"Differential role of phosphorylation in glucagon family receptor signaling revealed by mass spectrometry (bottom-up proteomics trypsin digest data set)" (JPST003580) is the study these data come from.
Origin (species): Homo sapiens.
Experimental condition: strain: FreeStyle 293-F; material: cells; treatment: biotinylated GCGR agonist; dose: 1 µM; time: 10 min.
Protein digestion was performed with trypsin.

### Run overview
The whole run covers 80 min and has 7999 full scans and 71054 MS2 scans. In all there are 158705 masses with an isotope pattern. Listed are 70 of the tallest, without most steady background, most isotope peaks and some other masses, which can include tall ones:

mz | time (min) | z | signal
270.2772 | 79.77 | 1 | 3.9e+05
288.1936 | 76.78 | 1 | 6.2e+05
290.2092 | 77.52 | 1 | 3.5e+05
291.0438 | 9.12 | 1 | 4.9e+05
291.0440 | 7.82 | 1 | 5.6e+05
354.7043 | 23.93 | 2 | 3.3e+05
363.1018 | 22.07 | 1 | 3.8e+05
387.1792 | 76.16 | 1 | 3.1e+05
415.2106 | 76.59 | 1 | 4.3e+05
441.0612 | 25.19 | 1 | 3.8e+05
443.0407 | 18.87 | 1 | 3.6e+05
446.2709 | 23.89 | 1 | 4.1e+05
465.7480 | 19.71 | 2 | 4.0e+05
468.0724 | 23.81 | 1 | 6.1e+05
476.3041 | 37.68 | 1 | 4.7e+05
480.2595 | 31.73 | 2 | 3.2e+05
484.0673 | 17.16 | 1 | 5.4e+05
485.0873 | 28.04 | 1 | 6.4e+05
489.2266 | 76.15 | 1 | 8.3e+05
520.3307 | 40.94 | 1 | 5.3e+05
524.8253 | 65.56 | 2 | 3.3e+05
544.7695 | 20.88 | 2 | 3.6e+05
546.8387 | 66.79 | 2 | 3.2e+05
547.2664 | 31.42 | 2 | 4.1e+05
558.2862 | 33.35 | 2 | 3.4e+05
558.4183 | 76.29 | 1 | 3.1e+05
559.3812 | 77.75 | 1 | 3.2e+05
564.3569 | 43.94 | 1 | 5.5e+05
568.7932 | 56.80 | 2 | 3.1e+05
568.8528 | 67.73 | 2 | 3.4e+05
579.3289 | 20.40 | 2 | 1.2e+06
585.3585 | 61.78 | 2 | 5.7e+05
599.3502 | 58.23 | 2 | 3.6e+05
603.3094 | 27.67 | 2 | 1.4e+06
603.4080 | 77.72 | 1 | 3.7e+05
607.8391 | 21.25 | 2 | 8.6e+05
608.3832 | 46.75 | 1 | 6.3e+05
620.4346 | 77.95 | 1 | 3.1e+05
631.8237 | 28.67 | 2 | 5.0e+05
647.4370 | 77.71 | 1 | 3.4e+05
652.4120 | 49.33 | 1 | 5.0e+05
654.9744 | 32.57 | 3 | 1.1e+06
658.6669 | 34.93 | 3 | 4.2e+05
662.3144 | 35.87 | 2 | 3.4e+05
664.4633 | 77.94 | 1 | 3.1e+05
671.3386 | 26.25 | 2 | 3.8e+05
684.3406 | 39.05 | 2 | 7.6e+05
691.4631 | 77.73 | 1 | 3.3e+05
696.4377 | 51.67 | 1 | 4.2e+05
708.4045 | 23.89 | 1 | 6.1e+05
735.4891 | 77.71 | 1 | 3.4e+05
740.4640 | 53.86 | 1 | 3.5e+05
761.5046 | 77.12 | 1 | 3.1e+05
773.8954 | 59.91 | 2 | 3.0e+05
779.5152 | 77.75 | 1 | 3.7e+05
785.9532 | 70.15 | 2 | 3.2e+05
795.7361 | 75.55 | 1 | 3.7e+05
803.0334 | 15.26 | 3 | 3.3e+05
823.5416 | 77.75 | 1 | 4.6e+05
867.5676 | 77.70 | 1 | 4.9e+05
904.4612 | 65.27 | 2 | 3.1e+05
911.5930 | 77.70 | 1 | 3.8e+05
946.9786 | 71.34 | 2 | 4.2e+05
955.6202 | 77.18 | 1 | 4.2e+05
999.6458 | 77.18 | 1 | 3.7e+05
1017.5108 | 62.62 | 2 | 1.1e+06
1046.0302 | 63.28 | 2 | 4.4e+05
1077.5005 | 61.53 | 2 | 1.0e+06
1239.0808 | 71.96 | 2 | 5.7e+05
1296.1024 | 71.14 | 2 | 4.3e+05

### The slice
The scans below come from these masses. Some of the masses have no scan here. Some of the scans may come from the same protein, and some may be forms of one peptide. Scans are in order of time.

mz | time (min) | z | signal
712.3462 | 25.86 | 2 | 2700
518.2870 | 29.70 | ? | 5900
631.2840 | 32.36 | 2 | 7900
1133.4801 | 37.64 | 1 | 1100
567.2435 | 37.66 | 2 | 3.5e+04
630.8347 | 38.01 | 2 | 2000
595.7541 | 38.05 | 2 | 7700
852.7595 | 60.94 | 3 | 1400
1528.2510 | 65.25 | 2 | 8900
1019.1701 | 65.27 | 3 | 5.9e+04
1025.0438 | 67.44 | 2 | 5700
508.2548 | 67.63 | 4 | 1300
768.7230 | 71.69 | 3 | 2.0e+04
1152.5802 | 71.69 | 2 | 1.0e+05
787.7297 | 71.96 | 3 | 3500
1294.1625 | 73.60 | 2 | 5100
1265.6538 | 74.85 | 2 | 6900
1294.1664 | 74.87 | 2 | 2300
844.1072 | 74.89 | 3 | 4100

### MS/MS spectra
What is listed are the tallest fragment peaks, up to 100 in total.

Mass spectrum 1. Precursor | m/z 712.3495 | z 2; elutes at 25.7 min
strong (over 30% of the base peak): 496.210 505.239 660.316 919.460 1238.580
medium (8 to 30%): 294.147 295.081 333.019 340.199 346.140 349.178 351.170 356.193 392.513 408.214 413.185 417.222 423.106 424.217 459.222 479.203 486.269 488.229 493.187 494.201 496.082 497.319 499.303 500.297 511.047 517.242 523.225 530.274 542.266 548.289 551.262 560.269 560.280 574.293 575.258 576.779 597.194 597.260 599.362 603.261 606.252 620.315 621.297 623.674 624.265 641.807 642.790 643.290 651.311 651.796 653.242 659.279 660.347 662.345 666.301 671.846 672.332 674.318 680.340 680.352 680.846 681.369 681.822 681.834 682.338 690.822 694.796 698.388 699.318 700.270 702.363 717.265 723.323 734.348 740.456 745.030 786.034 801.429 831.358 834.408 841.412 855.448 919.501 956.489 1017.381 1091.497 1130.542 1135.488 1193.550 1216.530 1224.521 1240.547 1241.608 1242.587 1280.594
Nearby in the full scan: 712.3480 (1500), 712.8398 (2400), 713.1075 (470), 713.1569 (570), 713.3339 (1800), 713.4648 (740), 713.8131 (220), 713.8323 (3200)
Peak identities: 294.147 is y2 | 496.210 is y4 | 624.265 is y5 | 723.323 is y6 | 919.460 is y8 | 1091.497 is y10 | 1238.580 is y11 | 505.239 is b4 | 1130.542 is b10 | 560.269 is y5-CH4SO | 606.252 is y5-H2O
Possible sequences: {"[Carbamidomethyl]-KFGDPVVQSDM[Oxidation]K": "very likely, 85%"}

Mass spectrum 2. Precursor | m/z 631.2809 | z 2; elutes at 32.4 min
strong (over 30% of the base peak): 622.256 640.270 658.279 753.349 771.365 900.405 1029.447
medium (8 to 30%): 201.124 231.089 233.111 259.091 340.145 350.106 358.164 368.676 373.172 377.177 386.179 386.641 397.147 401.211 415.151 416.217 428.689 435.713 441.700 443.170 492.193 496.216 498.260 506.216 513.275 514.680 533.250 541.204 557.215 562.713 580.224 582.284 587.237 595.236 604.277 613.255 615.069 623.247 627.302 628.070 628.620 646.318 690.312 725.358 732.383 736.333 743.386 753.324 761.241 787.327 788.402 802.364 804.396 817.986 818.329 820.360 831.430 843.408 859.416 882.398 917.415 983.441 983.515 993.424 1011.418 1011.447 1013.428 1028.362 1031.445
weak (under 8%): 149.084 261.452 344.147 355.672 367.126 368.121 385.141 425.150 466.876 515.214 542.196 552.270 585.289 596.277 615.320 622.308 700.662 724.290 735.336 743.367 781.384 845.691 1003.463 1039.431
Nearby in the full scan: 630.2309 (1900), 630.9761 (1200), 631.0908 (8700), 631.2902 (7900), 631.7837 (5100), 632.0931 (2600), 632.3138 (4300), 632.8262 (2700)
Peak identities: 233.111 is y2 | 604.277 is y5 | 859.416 is y8 | 1003.463 is y10 | 658.279 is b8 | 771.365 is b9 | 900.405 is b10 | 1029.447 is b11 | 344.147 is y3-H2O | 385.141 is b5-H2O | 640.270 is b8-H2O | 753.349 is b9-H2O | 882.398 is b10-H2O | 1011.447 is b11-H2O | 743.367 is a9
Possible sequences: {"[Carbamidomethyl]-GGSGSGPTIEEVD": "long shot, 30%"}

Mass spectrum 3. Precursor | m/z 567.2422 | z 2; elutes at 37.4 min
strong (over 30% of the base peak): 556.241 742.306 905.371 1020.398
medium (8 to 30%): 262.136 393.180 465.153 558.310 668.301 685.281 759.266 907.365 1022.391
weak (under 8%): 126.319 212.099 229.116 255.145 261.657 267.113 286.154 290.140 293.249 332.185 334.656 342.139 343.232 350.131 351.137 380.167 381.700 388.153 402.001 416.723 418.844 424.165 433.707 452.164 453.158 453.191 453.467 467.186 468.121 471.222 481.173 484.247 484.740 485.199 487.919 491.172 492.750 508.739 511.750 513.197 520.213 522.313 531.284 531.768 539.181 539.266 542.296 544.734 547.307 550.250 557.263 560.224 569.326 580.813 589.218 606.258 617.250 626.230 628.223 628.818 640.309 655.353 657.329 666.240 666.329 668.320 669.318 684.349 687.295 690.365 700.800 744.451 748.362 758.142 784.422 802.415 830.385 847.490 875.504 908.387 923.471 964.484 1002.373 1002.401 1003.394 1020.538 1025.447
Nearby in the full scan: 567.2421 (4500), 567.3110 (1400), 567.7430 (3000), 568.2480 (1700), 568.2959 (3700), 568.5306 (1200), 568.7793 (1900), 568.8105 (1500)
Peak identities: 262.136 is y2 | 393.180 is y3 | 556.241 is y4 | 685.281 is y5 | 742.306 is y6 | 905.371 is y7 | 453.191 is y7++ | 1020.398 is y8 | 229.116 is b2 | 1002.401 is y8-H2O | 481.173 is GEYM internal | 513.197 is YGEY internal | 539.181 is EYMD internal
Possible sequences: {"IDYGEYMDK": "near certain, 99%"}

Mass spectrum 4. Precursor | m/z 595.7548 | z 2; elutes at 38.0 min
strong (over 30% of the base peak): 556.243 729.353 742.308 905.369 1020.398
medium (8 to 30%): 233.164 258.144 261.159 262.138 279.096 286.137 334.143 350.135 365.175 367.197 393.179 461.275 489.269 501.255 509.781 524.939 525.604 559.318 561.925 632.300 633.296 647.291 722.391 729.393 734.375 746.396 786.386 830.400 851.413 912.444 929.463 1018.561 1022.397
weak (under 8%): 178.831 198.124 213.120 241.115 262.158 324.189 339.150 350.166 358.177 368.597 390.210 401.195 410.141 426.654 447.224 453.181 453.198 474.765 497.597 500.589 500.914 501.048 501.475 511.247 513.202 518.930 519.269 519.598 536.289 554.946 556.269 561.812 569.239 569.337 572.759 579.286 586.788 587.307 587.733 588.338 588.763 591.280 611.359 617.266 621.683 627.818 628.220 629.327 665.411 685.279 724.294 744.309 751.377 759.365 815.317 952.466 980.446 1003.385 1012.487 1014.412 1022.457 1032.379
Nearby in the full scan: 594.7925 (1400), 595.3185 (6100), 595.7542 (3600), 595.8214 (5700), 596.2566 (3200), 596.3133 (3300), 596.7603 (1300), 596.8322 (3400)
Relative to scan 3, this peptide measures about 57.03 Da heavier. The peaks in common include scan 3's y2, y3, y4, y5, y6, y7, y7++ and y8. Shifted by that mass: scan 3's b2 to 286.137.
Peak identities: 262.138 is y2 | 393.179 is y3 | 556.243 is y4 | 685.279 is y5 | 742.308 is y6 | 905.369 is y7 | 453.181 is y7++ | 1020.398 is y8 | 286.137 is b2 | 334.143 is y5-H2O++ | 724.294 is y6-H2O | 1003.385 is y8-NH3 | 617.266 is b5-H2O | 258.144 is a2 | 350.135 is YGE internal
Possible sequences: {"[Carbamidomethyl]-IDYGEYMDK": "very likely, 85%"}

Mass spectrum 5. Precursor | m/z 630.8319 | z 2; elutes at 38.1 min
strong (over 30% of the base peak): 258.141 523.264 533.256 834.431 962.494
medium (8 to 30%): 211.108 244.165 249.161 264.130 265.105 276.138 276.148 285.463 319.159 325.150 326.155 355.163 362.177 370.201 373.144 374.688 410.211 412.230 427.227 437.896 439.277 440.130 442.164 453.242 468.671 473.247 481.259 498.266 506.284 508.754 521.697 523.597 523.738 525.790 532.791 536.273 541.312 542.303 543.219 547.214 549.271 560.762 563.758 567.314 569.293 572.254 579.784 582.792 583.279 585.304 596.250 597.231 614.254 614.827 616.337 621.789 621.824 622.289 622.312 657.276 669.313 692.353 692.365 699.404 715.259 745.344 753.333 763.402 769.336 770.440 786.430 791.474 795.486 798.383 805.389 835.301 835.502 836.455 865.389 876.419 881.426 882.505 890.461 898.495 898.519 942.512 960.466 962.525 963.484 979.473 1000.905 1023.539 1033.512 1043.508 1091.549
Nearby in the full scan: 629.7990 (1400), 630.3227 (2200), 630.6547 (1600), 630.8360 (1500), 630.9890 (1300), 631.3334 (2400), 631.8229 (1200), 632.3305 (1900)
Peak identities: 319.159 is y3 | 692.365 is y6 | 763.402 is y7 | 834.431 is y8 | 962.494 is y9 | 427.227 is b5 | 498.266 is b6 | 569.293 is b7 | 795.486 is b9 | 942.512 is b10 | 699.404 is y7-CH4SO | 770.440 is y8-CH4SO | 898.495 is y9-CH4SO | 473.247 is y9-NH3++ | 410.211 is b5-NH3 | 541.312 is a7 | 621.824 is precursor-H2O++ | 622.312 is precursor-NH3++
Possible sequences: {"GAAVQAAILM[Oxidation]GDK": "near certain, 99%"}

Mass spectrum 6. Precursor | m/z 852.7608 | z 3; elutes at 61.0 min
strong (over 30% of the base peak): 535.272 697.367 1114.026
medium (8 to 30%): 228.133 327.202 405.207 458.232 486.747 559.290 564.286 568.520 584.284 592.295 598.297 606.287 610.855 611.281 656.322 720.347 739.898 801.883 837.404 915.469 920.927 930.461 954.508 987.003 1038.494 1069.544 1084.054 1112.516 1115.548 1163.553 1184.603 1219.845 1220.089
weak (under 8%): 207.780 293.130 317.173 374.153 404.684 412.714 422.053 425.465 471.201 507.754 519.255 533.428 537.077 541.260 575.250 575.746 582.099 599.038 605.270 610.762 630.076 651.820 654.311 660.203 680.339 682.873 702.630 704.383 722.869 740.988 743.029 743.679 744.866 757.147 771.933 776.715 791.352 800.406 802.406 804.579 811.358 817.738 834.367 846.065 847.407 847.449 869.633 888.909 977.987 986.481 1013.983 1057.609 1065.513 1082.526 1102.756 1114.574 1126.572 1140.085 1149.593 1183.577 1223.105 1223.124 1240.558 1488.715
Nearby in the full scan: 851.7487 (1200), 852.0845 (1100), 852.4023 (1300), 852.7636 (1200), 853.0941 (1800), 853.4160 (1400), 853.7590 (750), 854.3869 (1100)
Peak identities: 704.383 is y7 | 915.469 is y10 | 458.232 is y10++ | 486.747 is y11++ | 1069.544 is y12 | 535.272 is y12++ | 1126.572 is y13 | 1183.577 is y14 | 592.295 is y14++ | 656.322 is y16++ | 720.347 is y17++ | 801.883 is y18++ | 930.461 is y21++ | 987.003 is y22++ | 374.153 is b3 | 471.201 is b4 | 584.284 is b5 | 697.367 is b6 | 954.508 is b9 | 977.987 is y22-H2O++ | 1140.085 is y25-H2O++ | 1220.089 is y26-H2O++ | 680.339 is b6-NH3
Possible sequences: {"VC[Carbamidomethyl]NPIISGLYQGAGGPGPGGFGAQGPK": "near certain, 99%"}

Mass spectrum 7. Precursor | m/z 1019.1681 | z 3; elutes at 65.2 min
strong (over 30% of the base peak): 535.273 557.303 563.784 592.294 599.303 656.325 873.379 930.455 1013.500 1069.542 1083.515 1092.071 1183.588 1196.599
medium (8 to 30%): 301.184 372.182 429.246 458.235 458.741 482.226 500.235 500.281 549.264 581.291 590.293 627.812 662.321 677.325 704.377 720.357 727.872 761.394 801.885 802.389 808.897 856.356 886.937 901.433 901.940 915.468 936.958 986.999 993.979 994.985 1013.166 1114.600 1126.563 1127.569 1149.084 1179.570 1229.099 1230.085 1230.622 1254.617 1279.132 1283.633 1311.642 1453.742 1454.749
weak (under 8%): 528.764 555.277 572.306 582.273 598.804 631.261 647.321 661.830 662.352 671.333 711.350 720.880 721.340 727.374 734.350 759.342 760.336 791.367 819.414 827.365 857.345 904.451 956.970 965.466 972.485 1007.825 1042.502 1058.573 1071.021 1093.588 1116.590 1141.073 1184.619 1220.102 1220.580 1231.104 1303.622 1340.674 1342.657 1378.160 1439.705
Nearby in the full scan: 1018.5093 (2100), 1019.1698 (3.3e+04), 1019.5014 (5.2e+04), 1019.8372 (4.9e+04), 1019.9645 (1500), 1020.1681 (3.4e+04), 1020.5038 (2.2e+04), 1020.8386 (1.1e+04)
Relative to scan 6, the neutral mass is about 499.22 Da heavier. Recurring here: that scan's y13, y14, y14++, y16++, y17++, y18++, y21++ and y22++. Moved by the same mass: scan 6's b3 to 873.379 (b7 here), b5 to 1083.515 (b9 here), b6 to 1196.599 (b10 here), b9 to 1453.742 (b13 here).
Peak identities: 301.184 is y3 | 429.246 is y4 | 500.281 is y5 | 557.303 is y6 | 704.377 is y7 | 761.394 is y8 | 915.468 is y10 | 458.235 is y10++ | 972.485 is y11 | 1069.542 is y12 | 535.273 is y12++ | 1126.563 is y13 | 563.784 is y13++ | 1183.588 is y14 | 592.294 is y14++ | 1254.617 is y15 | 627.812 is y15++ | 1311.642 is y16 | 656.325 is y16++ | 1439.705 is y17 | 720.357 is y17++ | 801.885 is y18++ | 886.937 is y20++ | 930.455 is y21++ | 986.999 is y22++ | 1092.071 is y24++ | 1149.084 is y25++ | 1229.099 is y26++ | 1342.657 is y28++ | 372.182 is b3 | 500.235 is b4 | 599.303 is b5 | 759.342 is b6 | 873.379 is b7 | 1083.515 is b9 | 1196.599 is b10 | 1283.633 is b11 | 1453.742 is b13 | 555.277 is y13-NH3++ | 1220.102 is y26-H2O++ | 1220.580 is y26-NH3++ | 482.226 is b4-H2O | 581.291 is b5-H2O | 582.273 is b5-NH3 | 856.356 is b7-NH3 | 1179.570 is b10-NH3 | 1013.166 is precursor-H2O+++ | 1013.500 is precursor-NH3+++ | 802.389 is y18++ M+1 | 1127.569 is y13 M+1 | 1454.749 is b13 M+1
Possible sequences: {"ELEQVC[Carbamidomethyl]NPIISGLYQGAGGPGPGGFGAQGPK": "near certain, 99%"}

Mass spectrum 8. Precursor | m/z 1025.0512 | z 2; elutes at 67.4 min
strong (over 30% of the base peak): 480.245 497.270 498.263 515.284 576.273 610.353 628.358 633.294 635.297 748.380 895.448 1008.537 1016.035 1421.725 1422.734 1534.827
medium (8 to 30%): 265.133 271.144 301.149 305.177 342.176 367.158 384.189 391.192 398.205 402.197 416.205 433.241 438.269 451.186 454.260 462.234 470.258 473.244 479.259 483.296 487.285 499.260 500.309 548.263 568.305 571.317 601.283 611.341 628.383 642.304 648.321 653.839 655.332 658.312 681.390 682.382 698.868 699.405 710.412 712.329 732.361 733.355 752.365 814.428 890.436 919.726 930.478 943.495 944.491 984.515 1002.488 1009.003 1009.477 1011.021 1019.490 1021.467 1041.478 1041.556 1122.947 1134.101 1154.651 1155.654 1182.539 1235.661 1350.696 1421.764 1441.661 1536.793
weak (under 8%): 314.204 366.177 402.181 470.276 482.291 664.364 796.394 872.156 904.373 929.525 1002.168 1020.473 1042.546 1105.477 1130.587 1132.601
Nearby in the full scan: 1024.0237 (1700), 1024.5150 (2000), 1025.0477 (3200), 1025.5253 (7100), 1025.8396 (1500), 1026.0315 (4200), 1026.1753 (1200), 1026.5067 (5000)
Peak identities: none
Possible sequences: unassigned

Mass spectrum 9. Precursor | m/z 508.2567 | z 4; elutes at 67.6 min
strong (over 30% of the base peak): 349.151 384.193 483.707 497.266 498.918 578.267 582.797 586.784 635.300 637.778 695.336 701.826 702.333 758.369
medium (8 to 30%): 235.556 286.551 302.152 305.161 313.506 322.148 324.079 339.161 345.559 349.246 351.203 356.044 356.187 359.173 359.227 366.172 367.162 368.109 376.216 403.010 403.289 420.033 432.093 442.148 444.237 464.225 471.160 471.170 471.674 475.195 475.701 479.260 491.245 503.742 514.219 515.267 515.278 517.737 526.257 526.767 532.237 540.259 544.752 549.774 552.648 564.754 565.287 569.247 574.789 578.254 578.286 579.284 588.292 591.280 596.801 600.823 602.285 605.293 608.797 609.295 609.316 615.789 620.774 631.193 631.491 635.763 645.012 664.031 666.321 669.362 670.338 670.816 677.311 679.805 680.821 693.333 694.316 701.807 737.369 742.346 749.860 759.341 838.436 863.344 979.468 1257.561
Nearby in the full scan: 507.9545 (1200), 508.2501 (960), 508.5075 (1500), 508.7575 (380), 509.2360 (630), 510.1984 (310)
Peak identities: 376.216 is y3 | 491.245 is y4 | 578.286 is y5 | 838.436 is y7 | 666.321 is y11++ | 701.826 is y12++ | 758.369 is y13++ | 515.278 is b5 | 749.860 is y13-NH3++ | 384.193 is b4-H2O | 497.266 is b5-H2O | 702.333 is y12++ M+1
Possible sequences: {"QATTIIADNIIFLSDQTK, carrying a calcium ion in place of two protons (+37.947 Da) at an undetermined site": "toss-up, 40%"}

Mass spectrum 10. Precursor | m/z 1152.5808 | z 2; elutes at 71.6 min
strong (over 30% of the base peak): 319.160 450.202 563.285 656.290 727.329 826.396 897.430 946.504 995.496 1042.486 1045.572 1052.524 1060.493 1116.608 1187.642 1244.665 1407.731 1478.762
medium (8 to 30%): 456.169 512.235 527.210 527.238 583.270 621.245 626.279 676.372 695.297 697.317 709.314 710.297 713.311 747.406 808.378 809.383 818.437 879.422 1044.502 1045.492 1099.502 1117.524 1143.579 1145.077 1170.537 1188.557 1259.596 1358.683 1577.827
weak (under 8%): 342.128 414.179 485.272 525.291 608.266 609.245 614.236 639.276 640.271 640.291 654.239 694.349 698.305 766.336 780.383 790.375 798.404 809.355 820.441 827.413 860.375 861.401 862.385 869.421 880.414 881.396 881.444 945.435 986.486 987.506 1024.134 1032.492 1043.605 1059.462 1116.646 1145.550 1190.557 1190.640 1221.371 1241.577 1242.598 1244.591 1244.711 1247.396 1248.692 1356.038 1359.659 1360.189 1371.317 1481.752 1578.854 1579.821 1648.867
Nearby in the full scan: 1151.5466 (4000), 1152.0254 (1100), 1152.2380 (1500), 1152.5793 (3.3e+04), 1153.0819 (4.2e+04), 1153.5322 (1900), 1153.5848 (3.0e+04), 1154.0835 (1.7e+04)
Peak identities: 319.160 is y3 | 450.202 is y4 | 563.285 is y5 | 676.372 is y6 | 747.406 is y7 | 818.437 is y8 | 946.504 is y9 | 1045.572 is y10 | 1116.608 is y11 | 1187.642 is y12 | 1244.665 is y13 | 1407.731 is y14 | 1478.762 is y15 | 1577.827 is y16 | 1648.867 is y17 | 995.496 is y20++ | 1052.524 is y21++ | 527.238 is b5 | 656.290 is b6 | 727.329 is b7 | 826.396 is b8 | 897.430 is b9 | 1060.493 is b10 | 1117.524 is b11 | 1188.557 is b12 | 1259.596 is b13 | 1358.683 is b14 | 986.486 is y20-H2O++ | 709.314 is b7-H2O | 710.297 is b7-NH3 | 808.378 is b8-H2O | 809.355 is b8-NH3 | 879.422 is b9-H2O | 880.414 is b9-NH3 | 1042.486 is b10-H2O | 1099.502 is b11-H2O | 1170.537 is b12-H2O | 1241.577 is b13-H2O | 798.404 is a8 | 1032.492 is a10 | 1143.579 is precursor-H2O++ | 342.128 is PDE internal | 456.169 is NPDE internal | 512.235 is PDEAV internal | 583.270 is PDEAVA internal
Possible sequences: {"SINPDEAVAYGAAVQAAILMGDK": "near certain, 99%"}

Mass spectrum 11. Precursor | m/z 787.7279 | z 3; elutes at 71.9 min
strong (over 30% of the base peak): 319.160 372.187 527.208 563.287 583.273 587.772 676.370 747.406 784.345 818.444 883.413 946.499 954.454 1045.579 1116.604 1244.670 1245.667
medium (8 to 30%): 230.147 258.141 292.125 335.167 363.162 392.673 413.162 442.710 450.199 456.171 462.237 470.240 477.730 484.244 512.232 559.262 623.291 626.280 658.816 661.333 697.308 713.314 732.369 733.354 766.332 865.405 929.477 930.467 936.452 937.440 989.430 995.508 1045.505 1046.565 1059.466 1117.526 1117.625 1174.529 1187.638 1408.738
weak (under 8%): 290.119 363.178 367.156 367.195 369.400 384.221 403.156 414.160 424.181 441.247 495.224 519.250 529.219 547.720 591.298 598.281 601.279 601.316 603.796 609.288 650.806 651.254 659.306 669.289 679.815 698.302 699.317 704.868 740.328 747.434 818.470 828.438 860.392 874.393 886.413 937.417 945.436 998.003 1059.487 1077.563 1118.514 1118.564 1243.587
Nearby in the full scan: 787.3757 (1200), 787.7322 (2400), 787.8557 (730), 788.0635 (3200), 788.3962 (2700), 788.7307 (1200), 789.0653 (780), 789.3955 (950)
Peak identities: none
Possible sequences: none found

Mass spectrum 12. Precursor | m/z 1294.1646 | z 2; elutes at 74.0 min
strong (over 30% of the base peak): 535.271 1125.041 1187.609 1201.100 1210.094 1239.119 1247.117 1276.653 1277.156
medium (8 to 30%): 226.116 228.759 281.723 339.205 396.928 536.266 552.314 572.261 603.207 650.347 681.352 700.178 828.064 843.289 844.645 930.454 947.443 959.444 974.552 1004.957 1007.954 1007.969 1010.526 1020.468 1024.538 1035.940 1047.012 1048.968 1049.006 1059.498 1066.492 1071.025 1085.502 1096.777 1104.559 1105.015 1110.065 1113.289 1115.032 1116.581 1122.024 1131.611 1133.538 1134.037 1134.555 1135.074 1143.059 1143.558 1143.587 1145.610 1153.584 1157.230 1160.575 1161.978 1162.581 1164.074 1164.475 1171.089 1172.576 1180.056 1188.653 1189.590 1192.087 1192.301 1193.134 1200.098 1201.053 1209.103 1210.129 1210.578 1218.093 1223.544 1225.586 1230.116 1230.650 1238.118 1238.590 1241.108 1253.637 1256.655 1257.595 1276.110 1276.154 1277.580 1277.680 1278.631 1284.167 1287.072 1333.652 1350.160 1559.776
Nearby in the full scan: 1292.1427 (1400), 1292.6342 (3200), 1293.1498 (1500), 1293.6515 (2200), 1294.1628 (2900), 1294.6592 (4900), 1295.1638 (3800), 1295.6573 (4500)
Peak identities: 535.271 is y5 | 974.552 is y9 | 1145.610 is y11 | 1559.776 is y15 | 1187.609 is y22++ | 552.314 is b5 | 681.352 is b6 | 1143.558 is b10 | 1256.655 is b11 | 1010.526 is b9-H2O
Possible sequences: {"[Carbamidomethyl]-GVPQIEVTFDIDANGILNVTATDK": "toss-up, 40%"}

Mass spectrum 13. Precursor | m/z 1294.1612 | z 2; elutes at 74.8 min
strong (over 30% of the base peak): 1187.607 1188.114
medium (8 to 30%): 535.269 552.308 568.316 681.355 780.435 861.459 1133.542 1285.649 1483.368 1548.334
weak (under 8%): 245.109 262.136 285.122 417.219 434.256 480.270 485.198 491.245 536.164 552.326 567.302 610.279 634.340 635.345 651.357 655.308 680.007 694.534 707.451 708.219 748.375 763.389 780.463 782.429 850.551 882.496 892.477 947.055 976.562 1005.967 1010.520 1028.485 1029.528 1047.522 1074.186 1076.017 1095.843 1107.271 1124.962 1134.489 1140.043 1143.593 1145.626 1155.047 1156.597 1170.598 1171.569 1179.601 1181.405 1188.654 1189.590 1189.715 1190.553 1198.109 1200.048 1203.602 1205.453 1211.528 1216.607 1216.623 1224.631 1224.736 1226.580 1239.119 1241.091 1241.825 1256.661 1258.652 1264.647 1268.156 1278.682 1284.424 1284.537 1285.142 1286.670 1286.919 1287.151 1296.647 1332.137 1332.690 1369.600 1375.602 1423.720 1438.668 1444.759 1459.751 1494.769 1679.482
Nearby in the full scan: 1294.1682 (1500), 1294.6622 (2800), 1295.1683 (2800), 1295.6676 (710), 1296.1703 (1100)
Peak identities: 262.136 is y2 | 535.269 is y5 | 634.340 is y6 | 748.375 is y7 | 861.459 is y8 | 1145.626 is y11 | 1444.759 is y14 | 1187.607 is y22++ | 552.308 is b5 | 681.355 is b6 | 780.435 is b7 | 1256.661 is b11 | 245.109 is y2-NH3 | 763.389 is b7-NH3 | 1010.520 is b9-H2O | 1285.142 is precursor-H2O++ | 1285.649 is precursor-NH3++ | 1188.114 is y22++ M+1
Possible sequences: {"[Carbamidomethyl]-GVPQIEVTFDIDANGILNVTATDK": "likely, 75%"}

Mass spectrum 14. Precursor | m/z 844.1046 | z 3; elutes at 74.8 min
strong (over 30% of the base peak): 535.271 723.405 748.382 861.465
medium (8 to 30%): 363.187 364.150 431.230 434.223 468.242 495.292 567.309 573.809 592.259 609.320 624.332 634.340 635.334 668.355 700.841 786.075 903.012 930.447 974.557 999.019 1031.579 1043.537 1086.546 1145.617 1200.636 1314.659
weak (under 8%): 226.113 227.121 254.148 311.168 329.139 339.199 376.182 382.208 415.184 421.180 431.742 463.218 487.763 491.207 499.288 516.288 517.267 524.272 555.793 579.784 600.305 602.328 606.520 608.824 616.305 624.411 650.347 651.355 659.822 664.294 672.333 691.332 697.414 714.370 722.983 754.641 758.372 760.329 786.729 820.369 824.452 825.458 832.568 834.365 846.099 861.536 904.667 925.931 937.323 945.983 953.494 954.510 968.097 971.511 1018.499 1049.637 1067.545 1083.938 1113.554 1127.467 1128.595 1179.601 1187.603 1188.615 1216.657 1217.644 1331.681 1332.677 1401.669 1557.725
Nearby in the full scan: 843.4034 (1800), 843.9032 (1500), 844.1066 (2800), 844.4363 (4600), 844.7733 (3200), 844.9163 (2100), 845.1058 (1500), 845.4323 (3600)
Peak identities: 363.187 is y3 | 434.223 is y4 | 535.271 is y5 | 634.340 is y6 | 748.382 is y7 | 861.465 is y8 | 431.230 is y8++ | 974.557 is y9 | 1031.579 is y10 | 516.288 is y10++ | 1145.617 is y11 | 1216.657 is y12 | 608.824 is y12++ | 1331.681 is y13 | 1018.499 is y19++ | 1187.603 is y22++ | 254.148 is b3 | 382.208 is b4 | 495.292 is b5 | 624.332 is b6 | 723.405 is b7 | 824.452 is b8 | 971.511 is b9 | 1086.546 is b10 | 1314.659 is b12 | 517.267 is y5-H2O | 1128.595 is y11-NH3 | 600.305 is y12-NH3++ | 714.370 is y14-NH3++ | 953.494 is b9-H2O | 364.150 is TFD internal | 415.184 is DIDA internal | 463.218 is VTFD internal | 468.242 is PQIE internal | 567.309 is PQIEV internal | 1332.677 is y13 M+1
Possible sequences: {"GVPQIEVTFDIDANGILNVTATDK": "near certain, 99%"}

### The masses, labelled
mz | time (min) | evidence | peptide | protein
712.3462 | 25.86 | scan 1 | [Carbamidomethyl]-KFGDPVVQSDM[Oxidation]K | HSPA1A
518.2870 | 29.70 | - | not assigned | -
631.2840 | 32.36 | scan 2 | [Carbamidomethyl]-GGSGSGPTIEEVD (only a guess) | HSPA1A, if the peptide is right
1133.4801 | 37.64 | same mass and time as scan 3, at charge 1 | IDYGEYMDK | SSBP1
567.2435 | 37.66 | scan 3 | IDYGEYMDK | SSBP1
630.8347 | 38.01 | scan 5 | GAAVQAAILM[Oxidation]GDK | HSPA1A (or a close relative)
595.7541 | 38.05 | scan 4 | [Carbamidomethyl]-IDYGEYMDK | SSBP1
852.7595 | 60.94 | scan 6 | VC[Carbamidomethyl]NPIISGLYQGAGGPGPGGFGAQGPK | HSPA1A
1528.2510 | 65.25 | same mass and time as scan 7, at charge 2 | ELEQVC[Carbamidomethyl]NPIISGLYQGAGGPGPGGFGAQGPK | HSPA1A
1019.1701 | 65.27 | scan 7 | ELEQVC[Carbamidomethyl]NPIISGLYQGAGGPGPGGFGAQGPK | HSPA1A
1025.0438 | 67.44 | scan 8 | not assigned | -
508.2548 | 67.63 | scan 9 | QATTIIADNIIFLSDQTK with a calcium ion in place of two protons (+37.947 Da) (unlocalised) (only a guess) | SSBP1, if the peptide is right
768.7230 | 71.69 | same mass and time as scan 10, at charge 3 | SINPDEAVAYGAAVQAAILMGDK | HSPA1A (or a close relative)
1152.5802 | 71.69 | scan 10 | SINPDEAVAYGAAVQAAILMGDK | HSPA1A (or a close relative)
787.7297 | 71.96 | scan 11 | not assigned | -
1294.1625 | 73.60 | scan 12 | [Carbamidomethyl]-GVPQIEVTFDIDANGILNVTATDK (only a guess) | HSPA1A (or a close relative), if the peptide is right
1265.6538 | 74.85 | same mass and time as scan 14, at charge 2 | GVPQIEVTFDIDANGILNVTATDK | HSPA1A (or a close relative)
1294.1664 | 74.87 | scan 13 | [Carbamidomethyl]-GVPQIEVTFDIDANGILNVTATDK (uncertain) | HSPA1A (or a close relative), if the peptide is right
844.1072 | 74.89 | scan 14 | GVPQIEVTFDIDANGILNVTATDK | HSPA1A (or a close relative)

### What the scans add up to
- Scans 1, 5, 6, 7, 10 and 14: 6 peptides of Heat shock 70 kDa protein 1A (HSPA1A, P0DMV8). These scans cover residues 77-88, 362-384, 470-493 and 598-628 of its 641 residues. 3 of the peptides could also come from a close relative. Scans 2, 12 and 13 may belong here too.